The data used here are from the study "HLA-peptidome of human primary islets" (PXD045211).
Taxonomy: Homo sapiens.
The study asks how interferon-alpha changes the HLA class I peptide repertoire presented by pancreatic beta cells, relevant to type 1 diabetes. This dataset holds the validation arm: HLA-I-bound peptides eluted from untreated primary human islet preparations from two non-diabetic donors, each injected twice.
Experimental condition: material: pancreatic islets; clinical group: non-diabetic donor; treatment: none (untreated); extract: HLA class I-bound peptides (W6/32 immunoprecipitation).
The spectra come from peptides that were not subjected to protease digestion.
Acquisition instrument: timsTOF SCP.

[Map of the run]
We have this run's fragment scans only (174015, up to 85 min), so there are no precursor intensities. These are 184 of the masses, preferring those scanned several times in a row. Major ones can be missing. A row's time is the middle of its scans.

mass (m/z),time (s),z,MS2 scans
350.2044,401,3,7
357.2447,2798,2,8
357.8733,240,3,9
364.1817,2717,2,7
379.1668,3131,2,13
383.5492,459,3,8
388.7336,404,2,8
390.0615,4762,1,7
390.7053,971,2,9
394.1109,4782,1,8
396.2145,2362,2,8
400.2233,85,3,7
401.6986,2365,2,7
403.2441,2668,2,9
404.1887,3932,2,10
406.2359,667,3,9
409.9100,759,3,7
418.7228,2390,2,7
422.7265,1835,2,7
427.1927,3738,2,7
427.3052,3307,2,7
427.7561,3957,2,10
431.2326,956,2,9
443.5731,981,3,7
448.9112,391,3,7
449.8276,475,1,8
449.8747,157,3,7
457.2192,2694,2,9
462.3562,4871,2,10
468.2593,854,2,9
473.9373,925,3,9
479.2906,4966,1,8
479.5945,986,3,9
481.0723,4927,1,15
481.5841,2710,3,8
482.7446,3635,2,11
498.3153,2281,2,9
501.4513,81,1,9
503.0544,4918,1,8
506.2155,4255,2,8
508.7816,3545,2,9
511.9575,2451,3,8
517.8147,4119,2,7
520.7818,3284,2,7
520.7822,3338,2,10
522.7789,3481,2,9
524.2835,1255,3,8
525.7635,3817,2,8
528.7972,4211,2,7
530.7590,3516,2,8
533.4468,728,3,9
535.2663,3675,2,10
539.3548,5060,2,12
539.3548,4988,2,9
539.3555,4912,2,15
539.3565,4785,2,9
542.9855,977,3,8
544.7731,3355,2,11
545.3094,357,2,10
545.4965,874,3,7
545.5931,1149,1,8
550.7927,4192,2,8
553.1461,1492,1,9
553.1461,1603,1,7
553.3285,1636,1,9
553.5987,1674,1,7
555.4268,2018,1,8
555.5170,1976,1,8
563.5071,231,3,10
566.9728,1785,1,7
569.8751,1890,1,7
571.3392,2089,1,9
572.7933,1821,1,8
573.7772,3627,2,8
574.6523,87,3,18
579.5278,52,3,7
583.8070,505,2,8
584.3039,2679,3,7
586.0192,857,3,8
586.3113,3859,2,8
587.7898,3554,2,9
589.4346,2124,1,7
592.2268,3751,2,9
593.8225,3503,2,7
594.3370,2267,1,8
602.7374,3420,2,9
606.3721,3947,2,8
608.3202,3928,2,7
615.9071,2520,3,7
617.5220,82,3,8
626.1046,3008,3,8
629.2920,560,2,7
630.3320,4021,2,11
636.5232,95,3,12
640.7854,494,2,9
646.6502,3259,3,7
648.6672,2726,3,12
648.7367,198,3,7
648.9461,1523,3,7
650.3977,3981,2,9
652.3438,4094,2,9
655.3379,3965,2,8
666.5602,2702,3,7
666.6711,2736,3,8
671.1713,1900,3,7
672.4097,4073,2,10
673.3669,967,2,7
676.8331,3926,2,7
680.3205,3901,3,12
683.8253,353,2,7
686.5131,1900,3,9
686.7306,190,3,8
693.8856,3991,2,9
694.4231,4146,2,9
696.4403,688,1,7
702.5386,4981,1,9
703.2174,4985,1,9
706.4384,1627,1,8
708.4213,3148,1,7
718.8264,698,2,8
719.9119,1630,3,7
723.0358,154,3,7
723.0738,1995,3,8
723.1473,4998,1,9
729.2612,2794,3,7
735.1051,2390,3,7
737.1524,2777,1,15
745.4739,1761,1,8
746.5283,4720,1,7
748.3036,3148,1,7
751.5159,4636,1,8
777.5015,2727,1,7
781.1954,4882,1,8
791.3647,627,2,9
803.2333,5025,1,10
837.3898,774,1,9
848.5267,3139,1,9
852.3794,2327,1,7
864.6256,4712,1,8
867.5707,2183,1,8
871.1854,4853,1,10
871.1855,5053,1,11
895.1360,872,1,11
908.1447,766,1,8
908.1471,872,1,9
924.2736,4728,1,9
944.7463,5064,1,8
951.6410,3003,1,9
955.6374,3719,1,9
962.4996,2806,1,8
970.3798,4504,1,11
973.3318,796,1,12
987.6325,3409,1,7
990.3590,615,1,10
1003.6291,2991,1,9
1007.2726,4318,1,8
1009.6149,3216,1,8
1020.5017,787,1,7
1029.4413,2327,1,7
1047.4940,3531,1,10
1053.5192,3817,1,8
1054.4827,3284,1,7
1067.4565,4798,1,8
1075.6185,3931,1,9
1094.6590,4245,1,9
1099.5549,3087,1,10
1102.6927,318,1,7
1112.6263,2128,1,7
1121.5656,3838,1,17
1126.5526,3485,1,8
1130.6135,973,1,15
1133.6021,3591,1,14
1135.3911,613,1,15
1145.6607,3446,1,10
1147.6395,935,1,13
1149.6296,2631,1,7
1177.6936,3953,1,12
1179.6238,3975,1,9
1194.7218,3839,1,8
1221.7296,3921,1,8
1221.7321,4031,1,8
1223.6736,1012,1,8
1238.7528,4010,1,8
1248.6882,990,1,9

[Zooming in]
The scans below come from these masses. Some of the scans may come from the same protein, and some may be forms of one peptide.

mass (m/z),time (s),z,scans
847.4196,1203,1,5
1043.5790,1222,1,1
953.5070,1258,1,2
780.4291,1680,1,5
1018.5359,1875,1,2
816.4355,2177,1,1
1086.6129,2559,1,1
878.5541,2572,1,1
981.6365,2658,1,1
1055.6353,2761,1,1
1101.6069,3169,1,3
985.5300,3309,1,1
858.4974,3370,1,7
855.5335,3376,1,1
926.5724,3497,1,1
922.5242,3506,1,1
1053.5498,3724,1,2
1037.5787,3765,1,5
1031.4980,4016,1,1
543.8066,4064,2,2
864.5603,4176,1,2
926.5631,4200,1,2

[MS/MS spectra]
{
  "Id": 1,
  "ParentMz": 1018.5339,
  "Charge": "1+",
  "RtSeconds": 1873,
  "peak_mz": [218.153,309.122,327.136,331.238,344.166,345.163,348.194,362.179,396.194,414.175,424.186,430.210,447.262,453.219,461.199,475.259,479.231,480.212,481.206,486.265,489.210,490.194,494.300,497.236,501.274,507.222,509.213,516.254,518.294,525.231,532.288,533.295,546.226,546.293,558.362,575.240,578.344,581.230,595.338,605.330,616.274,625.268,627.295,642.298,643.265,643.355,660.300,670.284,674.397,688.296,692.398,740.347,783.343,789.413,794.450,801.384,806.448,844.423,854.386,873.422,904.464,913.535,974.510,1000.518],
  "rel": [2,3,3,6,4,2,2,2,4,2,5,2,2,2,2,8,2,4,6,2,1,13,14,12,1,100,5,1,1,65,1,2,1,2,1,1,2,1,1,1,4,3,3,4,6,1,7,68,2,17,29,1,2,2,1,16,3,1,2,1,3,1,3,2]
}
Annotated peaks: 218.153 is y2, 331.238 is y3, 494.300 is y4, 595.338 is y5, 692.398 is y6, 806.448 is y7, 327.136 is b3, 424.186 is b4, 525.231 is b5, 688.296 is b6, 801.384 is b7, 674.397 is y6-H2O, 789.413 is y7-NH3, 507.222 is b5-H2O, 670.284 is b6-H2O, 396.194 is a4, 497.236 is a5, 660.300 is a6, 1000.518 is precursor-H2O, 344.166 is internal PTY-H2O, 348.194 is internal YLA, 362.179 is internal PTY, 475.259 is internal PTYL, 546.293 is internal PTYLA, 345.163 is internal PTY-H2O isotope
Peptide call: [Gln->pyro-Glu]-QTNPTYLAK - 99%
From: Ras GTPase-activating-like protein IQGAP1 (IQGAP1, P46940)

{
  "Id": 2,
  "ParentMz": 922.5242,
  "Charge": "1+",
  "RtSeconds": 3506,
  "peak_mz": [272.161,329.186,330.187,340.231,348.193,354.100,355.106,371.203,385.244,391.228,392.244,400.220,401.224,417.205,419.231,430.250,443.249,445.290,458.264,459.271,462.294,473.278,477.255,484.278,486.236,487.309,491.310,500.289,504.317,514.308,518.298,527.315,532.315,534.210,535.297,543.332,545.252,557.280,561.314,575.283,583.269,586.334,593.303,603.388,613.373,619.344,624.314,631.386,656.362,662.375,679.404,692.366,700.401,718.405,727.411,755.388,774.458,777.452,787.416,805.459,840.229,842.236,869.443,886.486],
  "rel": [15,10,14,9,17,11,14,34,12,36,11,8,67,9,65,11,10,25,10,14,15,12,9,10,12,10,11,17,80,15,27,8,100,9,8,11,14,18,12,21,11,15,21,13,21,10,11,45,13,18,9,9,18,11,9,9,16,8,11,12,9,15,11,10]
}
Annotated peaks: 662.375 is y7, 348.193 is b3, 419.231 is b4, 532.315 is b5, 631.386 is b6, 805.459 is b8, 401.224 is b4-H2O, 514.308 is b5-H2O, 613.373 is b6-H2O, 700.401 is b7-H2O, 504.317 is a5, 603.388 is a6, 777.452 is a8, 272.161 is internal LSA, 385.244 is internal LSAI
Peptide call: FLSAIVSSV - 99%
From: Ras GTPase-activating-like protein IQGAP1 (IQGAP1, P46940)

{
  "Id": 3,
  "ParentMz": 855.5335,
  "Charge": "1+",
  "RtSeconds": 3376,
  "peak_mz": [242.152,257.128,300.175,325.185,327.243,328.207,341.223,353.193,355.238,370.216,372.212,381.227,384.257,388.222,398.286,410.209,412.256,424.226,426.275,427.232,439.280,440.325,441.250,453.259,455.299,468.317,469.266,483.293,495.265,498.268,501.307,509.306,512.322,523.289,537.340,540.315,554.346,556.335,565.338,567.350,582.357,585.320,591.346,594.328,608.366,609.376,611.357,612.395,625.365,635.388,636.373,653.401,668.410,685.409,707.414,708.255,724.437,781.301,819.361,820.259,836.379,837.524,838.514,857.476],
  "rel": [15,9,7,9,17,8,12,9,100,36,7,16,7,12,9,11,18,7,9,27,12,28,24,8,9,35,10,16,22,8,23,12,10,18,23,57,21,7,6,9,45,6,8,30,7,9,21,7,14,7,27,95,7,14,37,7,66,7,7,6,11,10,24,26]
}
Annotated peaks: 388.222 is y4, 501.307 is y5, 685.409 is y7, 242.152 is b3, 355.238 is b4, 468.317 is b5, 582.357 is b6, 653.401 is b7, 724.437 is b8, 370.216 is y4-H2O, 668.410 is y7-NH3, 565.338 is b6-NH3, 635.388 is b7-H2O, 636.373 is b7-NH3, 707.414 is b8-NH3, 327.243 is a4, 440.325 is a5, 837.524 is precursor-H2O, 838.514 is precursor-NH3, 257.128 is internal NAA, 341.223 is internal LIN, 412.256 is internal ALIN
Peptide call: AVALINAAI - 99%
From: Ras GTPase-activating-like protein IQGAP1 (IQGAP1, P46940)

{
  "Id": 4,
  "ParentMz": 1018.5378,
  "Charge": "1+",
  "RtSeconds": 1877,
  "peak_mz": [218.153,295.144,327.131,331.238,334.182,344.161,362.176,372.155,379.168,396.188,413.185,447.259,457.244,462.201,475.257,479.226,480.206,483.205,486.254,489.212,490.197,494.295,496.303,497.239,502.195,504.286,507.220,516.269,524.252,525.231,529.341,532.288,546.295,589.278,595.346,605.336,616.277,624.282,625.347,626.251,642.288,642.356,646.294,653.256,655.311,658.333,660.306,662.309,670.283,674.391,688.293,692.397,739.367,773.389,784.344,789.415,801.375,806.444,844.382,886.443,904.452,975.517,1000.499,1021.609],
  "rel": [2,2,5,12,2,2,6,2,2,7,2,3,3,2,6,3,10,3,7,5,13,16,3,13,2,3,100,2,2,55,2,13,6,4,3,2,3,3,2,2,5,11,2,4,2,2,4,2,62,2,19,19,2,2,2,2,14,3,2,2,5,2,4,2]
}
Same precursor as scan 1 and at about the same time. Shared peaks include that scan's b6, b7, y2, y3, y4, y5, y6 and y7.
Annotated peaks: 218.153 is y2, 331.238 is y3, 494.295 is y4, 595.346 is y5, 692.397 is y6, 806.444 is y7, 327.131 is b3, 525.231 is b5, 688.293 is b6, 801.375 is b7, 674.391 is y6-H2O, 789.415 is y7-NH3, 507.220 is b5-H2O, 670.283 is b6-H2O, 784.344 is b7-NH3, 497.239 is a5, 660.306 is a6, 773.389 is a7, 1000.499 is precursor-H2O, 344.161 is internal PTY-H2O, 362.176 is internal PTY, 475.257 is internal PTYL, 546.295 is internal PTYLA
Peptide call: [Gln->pyro-Glu]-QTNPTYLAK - 99%
From: Ras GTPase-activating-like protein IQGAP1 (IQGAP1, P46940)

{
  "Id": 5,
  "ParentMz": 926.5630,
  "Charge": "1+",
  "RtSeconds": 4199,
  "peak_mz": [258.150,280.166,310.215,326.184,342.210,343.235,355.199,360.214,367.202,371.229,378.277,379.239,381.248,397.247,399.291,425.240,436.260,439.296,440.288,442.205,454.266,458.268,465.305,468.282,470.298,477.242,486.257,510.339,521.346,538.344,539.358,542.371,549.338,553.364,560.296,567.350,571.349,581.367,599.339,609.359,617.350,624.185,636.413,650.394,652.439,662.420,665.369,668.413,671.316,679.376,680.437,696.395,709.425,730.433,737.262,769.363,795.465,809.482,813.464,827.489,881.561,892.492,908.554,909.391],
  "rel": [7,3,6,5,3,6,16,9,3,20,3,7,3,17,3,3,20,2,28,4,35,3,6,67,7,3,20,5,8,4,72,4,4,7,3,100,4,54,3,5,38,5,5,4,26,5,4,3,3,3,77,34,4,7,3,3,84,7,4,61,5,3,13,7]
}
Annotated peaks: 360.214 is y3, 617.350 is y6, 730.433 is y7, 827.489 is y8, 310.215 is b3, 397.247 is b4, 454.266 is b5, 567.350 is b6, 680.437 is b7, 795.465 is b8, 599.339 is y6-H2O, 809.482 is y8-H2O, 379.239 is b4-H2O, 436.260 is b5-H2O, 549.338 is b6-H2O, 662.420 is b7-H2O, 539.358 is a6, 652.439 is a7, 908.554 is precursor-H2O, 258.150 is internal ISG, 355.199 is internal PISG, 371.229 is internal ISGL, 468.282 is internal PISGL, 581.367 is internal PISGLL
Peptide call: VPISGLLDL - 99%
From: Protein NLRC5 (NLRC5, Q86WI3)

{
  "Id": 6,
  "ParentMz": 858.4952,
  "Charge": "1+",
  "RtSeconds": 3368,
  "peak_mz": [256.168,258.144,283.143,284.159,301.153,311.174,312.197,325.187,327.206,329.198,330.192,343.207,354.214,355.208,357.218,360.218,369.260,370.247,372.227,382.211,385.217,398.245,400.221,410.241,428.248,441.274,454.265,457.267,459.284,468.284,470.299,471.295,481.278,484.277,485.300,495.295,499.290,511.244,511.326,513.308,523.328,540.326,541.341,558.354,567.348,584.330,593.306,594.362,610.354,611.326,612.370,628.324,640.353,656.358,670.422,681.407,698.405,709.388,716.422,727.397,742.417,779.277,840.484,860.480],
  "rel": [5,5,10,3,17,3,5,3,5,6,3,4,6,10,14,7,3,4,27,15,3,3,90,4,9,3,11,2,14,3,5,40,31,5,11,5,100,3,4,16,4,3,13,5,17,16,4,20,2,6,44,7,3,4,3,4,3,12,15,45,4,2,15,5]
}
Annotated peaks: 360.218 is y3, 459.284 is y4, 558.354 is y5, 716.422 is y7, 301.153 is b4, 400.221 is b5, 499.290 is b6, 612.370 is b7, 727.397 is b8, 441.274 is y4-H2O, 698.405 is y7-H2O, 283.143 is b4-H2O, 382.211 is b5-H2O, 481.278 is b6-H2O, 594.362 is b7-H2O, 709.388 is b8-H2O, 372.227 is a5, 471.295 is a6, 840.484 is precursor-H2O, 256.168 is internal GVV, 258.144 is internal TGV, 357.218 is internal TGVV
Peptide call: AATGVVLDL - 95%
From: Ribosome biogenesis protein BMS1 homolog (BMS1, Q14692)

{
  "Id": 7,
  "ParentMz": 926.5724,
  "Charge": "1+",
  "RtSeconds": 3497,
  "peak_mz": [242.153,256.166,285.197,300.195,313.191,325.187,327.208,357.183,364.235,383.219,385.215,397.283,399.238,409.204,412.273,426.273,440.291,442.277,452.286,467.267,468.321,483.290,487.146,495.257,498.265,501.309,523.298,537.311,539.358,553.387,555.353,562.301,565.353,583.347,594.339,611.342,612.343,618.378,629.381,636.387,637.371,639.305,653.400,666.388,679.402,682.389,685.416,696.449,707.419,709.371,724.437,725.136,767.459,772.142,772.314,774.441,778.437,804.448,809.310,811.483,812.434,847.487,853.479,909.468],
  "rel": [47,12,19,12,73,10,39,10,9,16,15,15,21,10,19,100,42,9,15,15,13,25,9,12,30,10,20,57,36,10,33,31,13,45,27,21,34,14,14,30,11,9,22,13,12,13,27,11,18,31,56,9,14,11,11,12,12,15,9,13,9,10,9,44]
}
Against scan 3, this peptide measures about 71.04 Da heavier. The peaks in common include that scan's y5 and y7. Moved by the same mass: that scan's b3 to 313.191 (b4 here), b4 to 426.273 (b5 here), b5 to 539.358 (b6 here), b6 to 653.400 (b7 here), b7 to 724.437 (b8 here).
Annotated peaks: 501.309 is y5, 685.416 is y7, 242.153 is b3, 313.191 is b4, 426.273 is b5, 539.358 is b6, 653.400 is b7, 724.437 is b8, 256.166 is y3-H2O, 767.459 is y8-NH3, 636.387 is b7-NH3, 707.419 is b8-NH3, 778.437 is b9-NH3, 285.197 is a4, 696.449 is a8, 397.283 is internal VALI
Peptide call: AAVALINAAI - 95%
From: Ras GTPase-activating-like protein IQGAP1 (IQGAP1, P46940)

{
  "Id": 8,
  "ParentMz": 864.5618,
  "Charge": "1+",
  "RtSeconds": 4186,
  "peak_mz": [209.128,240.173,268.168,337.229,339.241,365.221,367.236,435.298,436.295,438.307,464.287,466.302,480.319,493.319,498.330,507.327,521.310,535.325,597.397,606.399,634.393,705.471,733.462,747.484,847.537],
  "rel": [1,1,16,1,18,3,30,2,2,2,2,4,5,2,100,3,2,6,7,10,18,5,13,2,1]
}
Annotated peaks: 498.330 is y5, 597.397 is y6, 268.168 is b3, 367.236 is b4, 464.287 is b5, 521.310 is b6, 634.393 is b7, 733.462 is b8, 240.173 is a3, 339.241 is a4, 436.295 is a5, 493.319 is a6, 606.399 is a7, 705.471 is a8, 847.537 is precursor-NH3
Peptide call: GPLVPGLVL - 99%
From: ATP-dependent RNA helicase DDX51 (DDX51, Q8N8A6)

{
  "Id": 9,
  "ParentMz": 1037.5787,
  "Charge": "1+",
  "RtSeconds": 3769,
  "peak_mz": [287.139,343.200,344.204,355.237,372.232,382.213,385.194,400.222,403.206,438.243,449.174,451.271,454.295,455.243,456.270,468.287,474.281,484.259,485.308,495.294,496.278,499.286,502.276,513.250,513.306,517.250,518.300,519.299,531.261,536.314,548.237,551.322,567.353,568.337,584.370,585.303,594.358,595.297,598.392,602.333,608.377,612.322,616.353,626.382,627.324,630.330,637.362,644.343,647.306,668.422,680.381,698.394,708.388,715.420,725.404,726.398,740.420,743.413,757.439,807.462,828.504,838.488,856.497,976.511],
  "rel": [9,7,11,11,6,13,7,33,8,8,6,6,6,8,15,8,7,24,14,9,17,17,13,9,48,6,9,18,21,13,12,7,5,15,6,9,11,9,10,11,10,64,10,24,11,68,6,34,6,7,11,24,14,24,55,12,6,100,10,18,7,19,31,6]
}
Annotated peaks: 536.314 is y4, 637.362 is y5, 807.462 is y7, 344.204 is b3, 502.276 is b5, 630.330 is b6, 743.413 is b7, 856.497 is b8, 518.300 is y4-H2O, 519.299 is y4-NH3, 484.259 is b5-H2O, 612.322 is b6-H2O, 725.404 is b7-H2O, 726.398 is b7-NH3, 838.488 is b8-H2O, 474.281 is a5, 602.333 is a6, 715.420 is a7, 828.504 is a8, 287.139 is internal GTQ, 343.200 is internal TQL, 355.237 is internal QLL, 400.222 is internal LGTQ, 403.206 is internal MLGT
Peptide call: VMLGTQLLY - 99%
From: Mortality factor 4-like protein 2 (MORF4L2, Q15014) (or a close relative)

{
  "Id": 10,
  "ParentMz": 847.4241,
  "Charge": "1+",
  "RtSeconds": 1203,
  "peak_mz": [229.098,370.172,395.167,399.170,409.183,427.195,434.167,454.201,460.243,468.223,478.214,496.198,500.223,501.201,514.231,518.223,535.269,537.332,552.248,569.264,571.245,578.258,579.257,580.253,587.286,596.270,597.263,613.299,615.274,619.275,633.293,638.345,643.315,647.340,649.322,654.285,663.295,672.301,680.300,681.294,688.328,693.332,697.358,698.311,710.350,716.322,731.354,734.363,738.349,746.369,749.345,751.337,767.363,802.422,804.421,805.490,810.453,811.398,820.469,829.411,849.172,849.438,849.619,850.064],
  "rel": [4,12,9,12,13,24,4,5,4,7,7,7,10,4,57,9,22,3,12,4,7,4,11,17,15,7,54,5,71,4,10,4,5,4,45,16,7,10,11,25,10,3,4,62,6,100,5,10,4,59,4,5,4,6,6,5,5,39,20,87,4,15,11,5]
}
Annotated peaks: 535.269 is y6, 649.322 is y7, 746.369 is y8, 370.172 is b4, 427.195 is b5, 514.231 is b6, 615.274 is b7, 716.322 is b8, 460.243 is y5-H2O, 409.183 is b5-H2O, 597.263 is b7-H2O, 698.311 is b8-H2O, 587.286 is a7, 688.328 is a8, 829.411 is precursor-H2O, 229.098 is internal NGG
Peptide call: TPNGGSTTL - 99%
From: Negative regulator of P-body association (NBDY, A0A0U1RRE5)

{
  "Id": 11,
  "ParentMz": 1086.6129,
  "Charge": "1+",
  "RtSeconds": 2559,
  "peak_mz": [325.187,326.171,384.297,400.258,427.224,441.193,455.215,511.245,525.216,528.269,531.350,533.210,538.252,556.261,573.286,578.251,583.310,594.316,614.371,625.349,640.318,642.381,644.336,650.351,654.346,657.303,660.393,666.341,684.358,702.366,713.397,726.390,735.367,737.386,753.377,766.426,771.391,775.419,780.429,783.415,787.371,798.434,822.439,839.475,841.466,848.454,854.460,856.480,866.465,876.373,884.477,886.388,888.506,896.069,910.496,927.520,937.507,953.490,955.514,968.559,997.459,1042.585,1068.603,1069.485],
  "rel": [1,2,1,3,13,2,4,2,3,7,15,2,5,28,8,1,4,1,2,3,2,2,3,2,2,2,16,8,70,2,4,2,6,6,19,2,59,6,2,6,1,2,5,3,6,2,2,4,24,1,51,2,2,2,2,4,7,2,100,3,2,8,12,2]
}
Annotated peaks: 531.350 is y5, 660.393 is y6, 775.419 is y7, 888.506 is y8, 427.224 is b4, 556.261 is b5, 684.358 is b6, 771.391 is b7, 884.477 is b8, 955.514 is b9, 642.381 is y6-H2O, 538.252 is b5-H2O, 666.341 is b6-H2O, 753.377 is b7-H2O, 866.465 is b8-H2O, 937.507 is b9-H2O, 528.269 is a5, 856.480 is a8, 927.520 is a9, 1068.603 is precursor-H2O, 326.171 is internal PLD, 400.258 is internal KSLA, 455.215 is internal PLDE, 583.310 is internal PLDEK
Peptide call: TPLDEKSLAL - 99%
From: Mortality factor 4-like protein 2 (MORF4L2, Q15014) (or a close relative)

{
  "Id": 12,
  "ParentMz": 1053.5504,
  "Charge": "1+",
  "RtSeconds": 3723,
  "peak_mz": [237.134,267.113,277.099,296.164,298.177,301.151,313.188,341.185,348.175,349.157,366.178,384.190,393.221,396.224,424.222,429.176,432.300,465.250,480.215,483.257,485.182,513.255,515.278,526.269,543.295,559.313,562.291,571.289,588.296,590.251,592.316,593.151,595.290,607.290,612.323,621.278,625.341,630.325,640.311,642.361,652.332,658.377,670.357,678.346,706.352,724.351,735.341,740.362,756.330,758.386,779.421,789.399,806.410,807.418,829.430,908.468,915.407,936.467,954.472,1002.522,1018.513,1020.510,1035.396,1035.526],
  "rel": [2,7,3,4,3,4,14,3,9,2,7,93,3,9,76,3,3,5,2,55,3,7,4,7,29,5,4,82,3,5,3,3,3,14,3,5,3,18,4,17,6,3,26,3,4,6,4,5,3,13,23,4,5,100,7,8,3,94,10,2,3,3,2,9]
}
Annotated peaks: 384.190 is y3, 483.257 is y4, 630.325 is y5, 758.386 is y6, 829.430 is y7, 296.164 is b3, 424.222 is b4, 571.289 is b5, 670.357 is b6, 807.418 is b7, 936.467 is b8, 366.178 is y3-H2O, 465.250 is y4-H2O, 612.323 is y5-H2O, 789.399 is b7-H2O, 396.224 is a4, 543.295 is a5, 642.361 is a6, 779.421 is a7, 908.468 is a8, 1035.526 is precursor-H2O, 237.134 is internal VH, 267.113 is internal HE, 313.188 is internal LAQ, 513.255 is internal FVHE
Peptide call: [Gln->pyro-Glu]-QLAQFVHEV - 99%
From: ATP-dependent DNA helicase DDX11 (DDX11, Q96FC9) (or a close relative)

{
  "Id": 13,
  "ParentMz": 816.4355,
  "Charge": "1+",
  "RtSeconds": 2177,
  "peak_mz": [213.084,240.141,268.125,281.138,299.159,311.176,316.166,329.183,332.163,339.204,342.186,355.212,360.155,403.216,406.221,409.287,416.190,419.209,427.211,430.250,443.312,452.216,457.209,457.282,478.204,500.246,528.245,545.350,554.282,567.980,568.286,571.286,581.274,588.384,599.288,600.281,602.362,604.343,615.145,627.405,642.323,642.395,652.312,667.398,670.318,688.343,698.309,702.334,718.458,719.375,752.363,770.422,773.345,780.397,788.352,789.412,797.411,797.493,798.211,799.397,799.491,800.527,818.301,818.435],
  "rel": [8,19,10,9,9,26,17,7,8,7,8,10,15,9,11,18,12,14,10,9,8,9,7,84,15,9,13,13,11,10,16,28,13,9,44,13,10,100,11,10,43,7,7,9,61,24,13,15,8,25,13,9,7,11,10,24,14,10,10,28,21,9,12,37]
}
Annotated peaks: 457.282 is y5, 604.343 is y6, 719.375 is y7, 213.084 is b2, 360.155 is b3, 457.209 is b4, 528.245 is b5, 599.288 is b6, 670.318 is b7, 702.334 is y7-NH3, 581.274 is b6-H2O, 652.312 is b7-H2O, 332.163 is a3, 500.246 is a5, 571.286 is a6, 642.323 is a7, 799.397 is precursor-NH3, 311.176 is internal PAAA, 316.166 is internal FPA, 600.281 is b6 isotope
Peptide call: PDFPAAAK - 99%
From: Protein NLRC5 (NLRC5, Q86WI3)

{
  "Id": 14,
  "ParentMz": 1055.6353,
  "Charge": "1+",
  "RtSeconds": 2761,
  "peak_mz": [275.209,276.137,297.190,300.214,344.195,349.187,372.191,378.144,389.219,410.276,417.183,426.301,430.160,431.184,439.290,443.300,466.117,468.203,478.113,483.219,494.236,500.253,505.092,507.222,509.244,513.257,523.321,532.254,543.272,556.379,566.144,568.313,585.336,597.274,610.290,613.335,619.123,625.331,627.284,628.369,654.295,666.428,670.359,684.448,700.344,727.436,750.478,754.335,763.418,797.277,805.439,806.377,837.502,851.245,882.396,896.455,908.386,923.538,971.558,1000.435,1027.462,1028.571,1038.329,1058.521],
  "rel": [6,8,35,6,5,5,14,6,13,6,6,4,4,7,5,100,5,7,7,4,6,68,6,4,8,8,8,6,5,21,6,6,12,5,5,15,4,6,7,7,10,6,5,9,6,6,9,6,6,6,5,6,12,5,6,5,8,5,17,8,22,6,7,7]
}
Annotated peaks: 275.209 is y2, 443.300 is y4, 556.379 is y5, 684.448 is y6, 372.191 is b3, 500.253 is b4, 613.335 is b5, 483.219 is b4-NH3, 763.418 is b7-H2O, 344.195 is a3, 585.336 is a5, 297.190 is internal PAK, 389.219 is internal LFQ, 410.276 is internal LPAK
Peptide call: [Gln->pyro-Glu]-QLFQLPAKK - 99%
From: Mortality factor 4-like protein 2 (MORF4L2, Q15014)

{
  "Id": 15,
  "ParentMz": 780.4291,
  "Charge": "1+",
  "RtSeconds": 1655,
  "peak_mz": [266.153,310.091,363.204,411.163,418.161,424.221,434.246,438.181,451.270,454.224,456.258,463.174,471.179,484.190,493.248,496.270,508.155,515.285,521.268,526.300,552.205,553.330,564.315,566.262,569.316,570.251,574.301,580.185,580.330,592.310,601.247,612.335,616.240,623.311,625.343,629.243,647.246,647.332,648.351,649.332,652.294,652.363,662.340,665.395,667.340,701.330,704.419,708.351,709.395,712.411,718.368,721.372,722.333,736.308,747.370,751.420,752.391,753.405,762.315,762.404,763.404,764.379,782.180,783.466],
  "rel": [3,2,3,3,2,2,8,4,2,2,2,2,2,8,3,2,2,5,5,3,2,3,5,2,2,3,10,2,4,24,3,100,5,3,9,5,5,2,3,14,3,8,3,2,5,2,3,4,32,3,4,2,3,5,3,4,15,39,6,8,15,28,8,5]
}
Annotated peaks: 515.285 is y6, 612.335 is y7, 709.395 is y8, 266.153 is b3, 363.204 is b4, 434.246 is b5, 521.268 is b6, 592.310 is b7, 649.332 is b8, 574.301 is b7-H2O, 564.315 is a7, 762.404 is precursor-H2O, 763.404 is precursor-NH3, 424.221 is internal PPASA
Peptide call: APPPASAGL - 99%
From: Negative regulator of P-body association (NBDY, A0A0U1RRE5)

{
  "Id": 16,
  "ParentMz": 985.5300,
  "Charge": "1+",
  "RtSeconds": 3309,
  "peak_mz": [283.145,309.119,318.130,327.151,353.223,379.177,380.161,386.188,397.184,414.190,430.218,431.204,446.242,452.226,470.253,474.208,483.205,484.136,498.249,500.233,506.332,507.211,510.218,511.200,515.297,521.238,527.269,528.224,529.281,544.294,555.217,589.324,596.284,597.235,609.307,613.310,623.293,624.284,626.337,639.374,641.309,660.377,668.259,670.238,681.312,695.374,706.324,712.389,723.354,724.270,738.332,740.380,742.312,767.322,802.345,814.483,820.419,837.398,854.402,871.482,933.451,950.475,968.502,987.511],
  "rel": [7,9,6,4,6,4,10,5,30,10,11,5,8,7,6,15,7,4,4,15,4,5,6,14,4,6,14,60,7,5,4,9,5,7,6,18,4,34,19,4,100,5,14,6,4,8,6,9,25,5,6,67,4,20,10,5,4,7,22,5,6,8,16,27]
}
Annotated peaks: 660.377 is y6, 871.482 is y8, 397.184 is b4, 528.224 is b5, 641.309 is b6, 740.380 is b7, 379.177 is b4-H2O, 380.161 is b4-NH3, 510.218 is b5-H2O, 511.200 is b5-NH3, 623.293 is b6-H2O, 624.284 is b6-NH3, 723.354 is b7-NH3, 837.398 is b8-NH3, 500.233 is a5, 613.310 is a6, 712.389 is a7, 968.502 is precursor-NH3, 283.145 is internal PNA, 430.218 is internal NAML, 527.269 is internal PNAML, 626.337 is internal PNAMLV
Peptide call: NPNAMLVNL - 99%
From: Ras GTPase-activating-like protein IQGAP1 (IQGAP1, P46940)

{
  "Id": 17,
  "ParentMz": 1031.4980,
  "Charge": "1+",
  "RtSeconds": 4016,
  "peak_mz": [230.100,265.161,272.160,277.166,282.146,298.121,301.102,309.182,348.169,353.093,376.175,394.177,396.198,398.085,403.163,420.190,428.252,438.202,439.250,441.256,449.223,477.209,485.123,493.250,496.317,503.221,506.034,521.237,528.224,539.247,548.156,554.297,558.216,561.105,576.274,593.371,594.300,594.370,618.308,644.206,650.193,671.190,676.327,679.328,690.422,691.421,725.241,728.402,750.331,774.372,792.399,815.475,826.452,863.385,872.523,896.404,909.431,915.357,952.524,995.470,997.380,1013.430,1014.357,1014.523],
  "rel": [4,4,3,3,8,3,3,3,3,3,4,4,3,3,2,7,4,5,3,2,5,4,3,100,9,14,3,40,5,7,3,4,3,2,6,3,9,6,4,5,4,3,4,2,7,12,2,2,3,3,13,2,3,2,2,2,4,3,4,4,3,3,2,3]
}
Annotated peaks: 265.161 is y2, 396.198 is y3, 493.250 is y4, 594.300 is y5, 792.399 is y7, 438.202 is b4, 539.247 is b5, 420.190 is b4-H2O, 521.237 is b5-H2O, 750.331 is b7-NH3, 896.404 is b8-H2O, 376.175 is internal PMF
Peptide call: [Gln->pyro-Glu]-QQPTTPMFV - 99%
From: Protein polybromo-1 (PBRM1, Q86U86)

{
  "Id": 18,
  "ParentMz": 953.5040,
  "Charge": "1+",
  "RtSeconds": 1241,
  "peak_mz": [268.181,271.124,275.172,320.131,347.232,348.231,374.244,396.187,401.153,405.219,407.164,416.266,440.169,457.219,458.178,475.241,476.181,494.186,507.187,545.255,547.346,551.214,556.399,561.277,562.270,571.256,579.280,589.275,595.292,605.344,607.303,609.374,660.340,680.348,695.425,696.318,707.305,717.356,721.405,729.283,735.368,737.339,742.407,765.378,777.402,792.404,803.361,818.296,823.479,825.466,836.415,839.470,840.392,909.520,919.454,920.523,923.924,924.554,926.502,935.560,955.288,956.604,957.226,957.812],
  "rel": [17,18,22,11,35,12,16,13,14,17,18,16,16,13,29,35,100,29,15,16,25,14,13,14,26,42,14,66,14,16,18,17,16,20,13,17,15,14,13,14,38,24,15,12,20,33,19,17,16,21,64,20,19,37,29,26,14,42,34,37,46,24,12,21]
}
Annotated peaks: 347.232 is y3, 547.346 is y5, 721.405 is y7, 320.131 is b3, 407.164 is b4, 494.186 is b5, 735.368 is b7, 836.415 is b8, 476.181 is b5-H2O, 589.275 is b6-H2O, 717.356 is b7-H2O, 348.231 is y3 isotope
Peptide call: TMSSSIKTV - 99%
From: Core histone macro-H2A.1 (MACROH2A1, O75367)

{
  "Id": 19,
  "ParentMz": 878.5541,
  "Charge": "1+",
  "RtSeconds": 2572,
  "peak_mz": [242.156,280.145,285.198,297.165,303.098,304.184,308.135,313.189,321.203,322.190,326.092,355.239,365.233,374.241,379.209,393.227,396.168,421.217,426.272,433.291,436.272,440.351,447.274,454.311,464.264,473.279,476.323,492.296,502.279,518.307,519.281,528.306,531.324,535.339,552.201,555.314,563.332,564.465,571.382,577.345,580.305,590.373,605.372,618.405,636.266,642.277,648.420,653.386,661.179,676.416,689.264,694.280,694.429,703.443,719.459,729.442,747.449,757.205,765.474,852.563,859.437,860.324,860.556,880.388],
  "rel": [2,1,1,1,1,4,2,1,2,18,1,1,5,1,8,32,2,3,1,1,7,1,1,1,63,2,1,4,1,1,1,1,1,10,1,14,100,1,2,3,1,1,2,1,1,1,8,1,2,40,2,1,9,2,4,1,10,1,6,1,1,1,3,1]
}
Annotated peaks: 694.429 is y7, 322.190 is b3, 393.227 is b4, 464.264 is b5, 563.332 is b6, 676.416 is b7, 747.449 is b8, 729.442 is b8-H2O, 365.233 is a4, 436.272 is a5, 535.339 is a6, 648.420 is a7, 719.459 is a8, 242.156 is internal AAV, 280.145 is internal HAA, 355.239 is internal AAVI, 379.209 is internal HAAV
Peptide call: ALHAAVIAI - 99%
From: Ras GTPase-activating-like protein IQGAP1 (IQGAP1, P46940) (or a close relative)

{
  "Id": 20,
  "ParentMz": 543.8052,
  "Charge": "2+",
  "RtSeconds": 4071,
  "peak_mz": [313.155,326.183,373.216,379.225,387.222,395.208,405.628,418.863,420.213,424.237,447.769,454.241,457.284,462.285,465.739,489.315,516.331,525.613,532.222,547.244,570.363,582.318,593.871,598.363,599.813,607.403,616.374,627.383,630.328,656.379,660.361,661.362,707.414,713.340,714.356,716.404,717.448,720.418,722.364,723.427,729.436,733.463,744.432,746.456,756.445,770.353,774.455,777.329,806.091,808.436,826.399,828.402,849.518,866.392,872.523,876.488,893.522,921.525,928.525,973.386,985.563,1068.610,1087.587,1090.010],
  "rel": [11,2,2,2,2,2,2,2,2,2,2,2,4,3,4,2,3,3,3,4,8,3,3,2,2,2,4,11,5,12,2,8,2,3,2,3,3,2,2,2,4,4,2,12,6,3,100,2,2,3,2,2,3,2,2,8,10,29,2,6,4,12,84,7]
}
Annotated peaks: 313.155 is y2, 630.328 is y5, 928.525 is y8, 985.563 is y9, 457.284 is b5, 570.363 is b6, 627.383 is b7, 774.455 is b8, 921.525 is b9, 326.183 is b4-H2O, 756.445 is b8-H2O, 746.456 is a8, 893.522 is a9
Peptide call: TGGKILGFFF - 98%
From: Small ribosomal subunit protein uS8 (RPS15A, P62244)

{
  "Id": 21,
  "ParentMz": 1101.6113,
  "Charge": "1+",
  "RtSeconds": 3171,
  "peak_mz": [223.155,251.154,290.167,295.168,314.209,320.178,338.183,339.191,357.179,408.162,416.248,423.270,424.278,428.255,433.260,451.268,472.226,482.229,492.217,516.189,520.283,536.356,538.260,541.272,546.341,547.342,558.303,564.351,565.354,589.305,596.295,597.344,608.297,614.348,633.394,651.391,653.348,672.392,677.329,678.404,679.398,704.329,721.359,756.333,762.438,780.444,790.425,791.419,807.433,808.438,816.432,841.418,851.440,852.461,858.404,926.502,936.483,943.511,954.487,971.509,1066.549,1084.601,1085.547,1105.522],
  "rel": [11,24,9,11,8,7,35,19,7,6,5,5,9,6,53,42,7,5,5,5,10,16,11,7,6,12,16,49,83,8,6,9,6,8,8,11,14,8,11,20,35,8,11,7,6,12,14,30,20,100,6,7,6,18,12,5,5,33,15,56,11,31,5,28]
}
Annotated peaks: 295.168 is y2, 538.260 is y4, 851.440 is y7, 251.154 is b2, 338.183 is b3, 451.268 is b4, 564.351 is b5, 678.404 is b6, 807.433 is b7, 433.260 is b4-H2O, 546.341 is b5-H2O, 790.425 is b7-NH3, 223.155 is a2, 423.270 is a4, 536.356 is a5, 1084.601 is precursor-NH3, 314.209 is internal LSI, 357.179 is internal INE, 428.255 is internal SIIN
Peptide call: HLSIINEYL - 99%
From: Ras GTPase-activating-like protein IQGAP1 (IQGAP1, P46940)

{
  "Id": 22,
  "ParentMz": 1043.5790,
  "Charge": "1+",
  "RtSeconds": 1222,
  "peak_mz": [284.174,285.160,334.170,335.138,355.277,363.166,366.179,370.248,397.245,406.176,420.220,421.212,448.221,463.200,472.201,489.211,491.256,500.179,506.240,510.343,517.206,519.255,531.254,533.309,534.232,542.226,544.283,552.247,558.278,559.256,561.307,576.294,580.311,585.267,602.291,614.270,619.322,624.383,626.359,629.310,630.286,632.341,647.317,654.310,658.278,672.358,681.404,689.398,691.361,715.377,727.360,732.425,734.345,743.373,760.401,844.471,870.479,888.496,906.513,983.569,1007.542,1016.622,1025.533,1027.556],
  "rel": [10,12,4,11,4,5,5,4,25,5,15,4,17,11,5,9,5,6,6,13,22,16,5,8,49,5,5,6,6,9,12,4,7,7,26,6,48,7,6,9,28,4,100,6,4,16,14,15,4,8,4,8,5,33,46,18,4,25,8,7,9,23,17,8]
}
Annotated peaks: 284.174 is y2, 510.343 is y4, 624.383 is y5, 681.404 is y6, 844.471 is y7, 363.166 is b3, 534.232 is b5, 647.317 is b6, 760.401 is b7, 888.496 is b8, 517.206 is b5-NH3, 629.310 is b6-H2O, 630.286 is b6-NH3, 743.373 is b7-NH3, 870.479 is b8-H2O, 506.240 is a5, 619.322 is a6, 285.160 is internal GNI, 335.138 is internal YGN, 355.277 is internal ILK, 448.221 is internal YGNI, 463.200 is internal QYGN
Peptide call: AQYGNILKH - 99%
From: Nucleoporin NUP35 (NUP35, Q8NFH5)

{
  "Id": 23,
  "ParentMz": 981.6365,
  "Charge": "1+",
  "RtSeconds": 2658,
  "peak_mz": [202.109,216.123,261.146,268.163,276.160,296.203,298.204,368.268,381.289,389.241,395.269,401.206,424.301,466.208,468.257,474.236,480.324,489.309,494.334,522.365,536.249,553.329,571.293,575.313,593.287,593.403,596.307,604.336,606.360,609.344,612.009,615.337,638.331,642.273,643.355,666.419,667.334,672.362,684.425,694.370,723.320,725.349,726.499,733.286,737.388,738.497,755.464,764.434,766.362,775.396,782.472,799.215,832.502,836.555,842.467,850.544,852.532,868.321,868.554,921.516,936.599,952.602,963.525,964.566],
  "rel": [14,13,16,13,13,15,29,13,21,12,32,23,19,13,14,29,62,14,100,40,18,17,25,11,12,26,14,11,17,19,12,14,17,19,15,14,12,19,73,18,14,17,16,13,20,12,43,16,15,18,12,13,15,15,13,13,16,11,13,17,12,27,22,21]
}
Annotated peaks: 261.146 is y2, 389.241 is y3, 684.425 is y6, 755.464 is y7, 868.554 is y8, 395.269 is b4, 494.334 is b5, 593.403 is b6, 850.544 is b8, 666.419 is y6-H2O, 268.163 is internal APV, 296.203 is internal PVV, 553.329 is internal PVVKE
Peptide call: ILAPVVKEI - 50%; alternatively LLAPVVKEI - 50%
Mass alone cannot separate the I and L versions.
From: Ras GTPase-activating-like protein IQGAP1 (IQGAP1, P46940) (or a close relative)

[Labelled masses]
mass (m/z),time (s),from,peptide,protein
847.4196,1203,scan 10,TPNGGSTTL,NBDY
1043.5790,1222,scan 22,AQYGNILKH,NUP35
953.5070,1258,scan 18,TMSSSIKTV,MACROH2A1
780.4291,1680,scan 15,APPPASAGL,NBDY
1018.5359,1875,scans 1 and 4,[Gln->pyro-Glu]-QTNPTYLAK,IQGAP1
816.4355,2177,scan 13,PDFPAAAK,NLRC5
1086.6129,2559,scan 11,TPLDEKSLAL,MORF4L2 (or a close relative)
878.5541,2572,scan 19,ALHAAVIAI,IQGAP1 (or a close relative)
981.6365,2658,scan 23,ILAPVVKEI (I or L uncertain),IQGAP1 (or a close relative)
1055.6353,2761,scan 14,[Gln->pyro-Glu]-QLFQLPAKK,MORF4L2
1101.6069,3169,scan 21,HLSIINEYL,IQGAP1
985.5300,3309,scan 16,NPNAMLVNL,IQGAP1
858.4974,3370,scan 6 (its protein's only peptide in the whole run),AATGVVLDL,BMS1 (rests on one peptide)
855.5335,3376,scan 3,AVALINAAI,IQGAP1
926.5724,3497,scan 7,AAVALINAAI,IQGAP1
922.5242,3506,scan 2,FLSAIVSSV,IQGAP1
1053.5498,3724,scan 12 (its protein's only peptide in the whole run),[Gln->pyro-Glu]-QLAQFVHEV,DDX11 (or a close relative) (rests on one peptide)
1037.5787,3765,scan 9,VMLGTQLLY,MORF4L2 (or a close relative)
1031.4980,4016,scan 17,[Gln->pyro-Glu]-QQPTTPMFV,PBRM1
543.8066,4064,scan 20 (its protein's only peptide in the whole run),TGGKILGFFF,RPS15A (rests on one peptide)
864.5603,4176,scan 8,GPLVPGLVL,DDX51
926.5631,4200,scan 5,VPISGLLDL,NLRC5

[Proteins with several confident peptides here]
- Scans 1, 2, 3, 4, 7, 16, 19, 21 and 23: 8 peptides of Ras GTPase-activating-like protein IQGAP1 (IQGAP1, P46940). These scans cover residues 216-224, 242-250, 390-399, 980-988, 1071-1079, 1145-1153 and 1247-1255 of its 1657 residues. 2 of the peptides could also come from a close relative.
- Scans 5 and 13: 2 peptides of Protein NLRC5 (NLRC5, Q86WI3). These scans cover residues 1092-1099 and 1270-1278 of its 1866 residues.
- Scans 9, 11 and 14: 3 peptides of Mortality factor 4-like protein 2 (MORF4L2, Q15014). These scans cover residues 145-153, 192-200 and 242-251 of its 288 residues. 2 of the peptides could also come from a close relative.
- Scans 10 and 15: 2 peptides of Negative regulator of P-body association (NBDY, A0A0U1RRE5). These scans cover residues 40-48 and 51-59 of its 68 residues.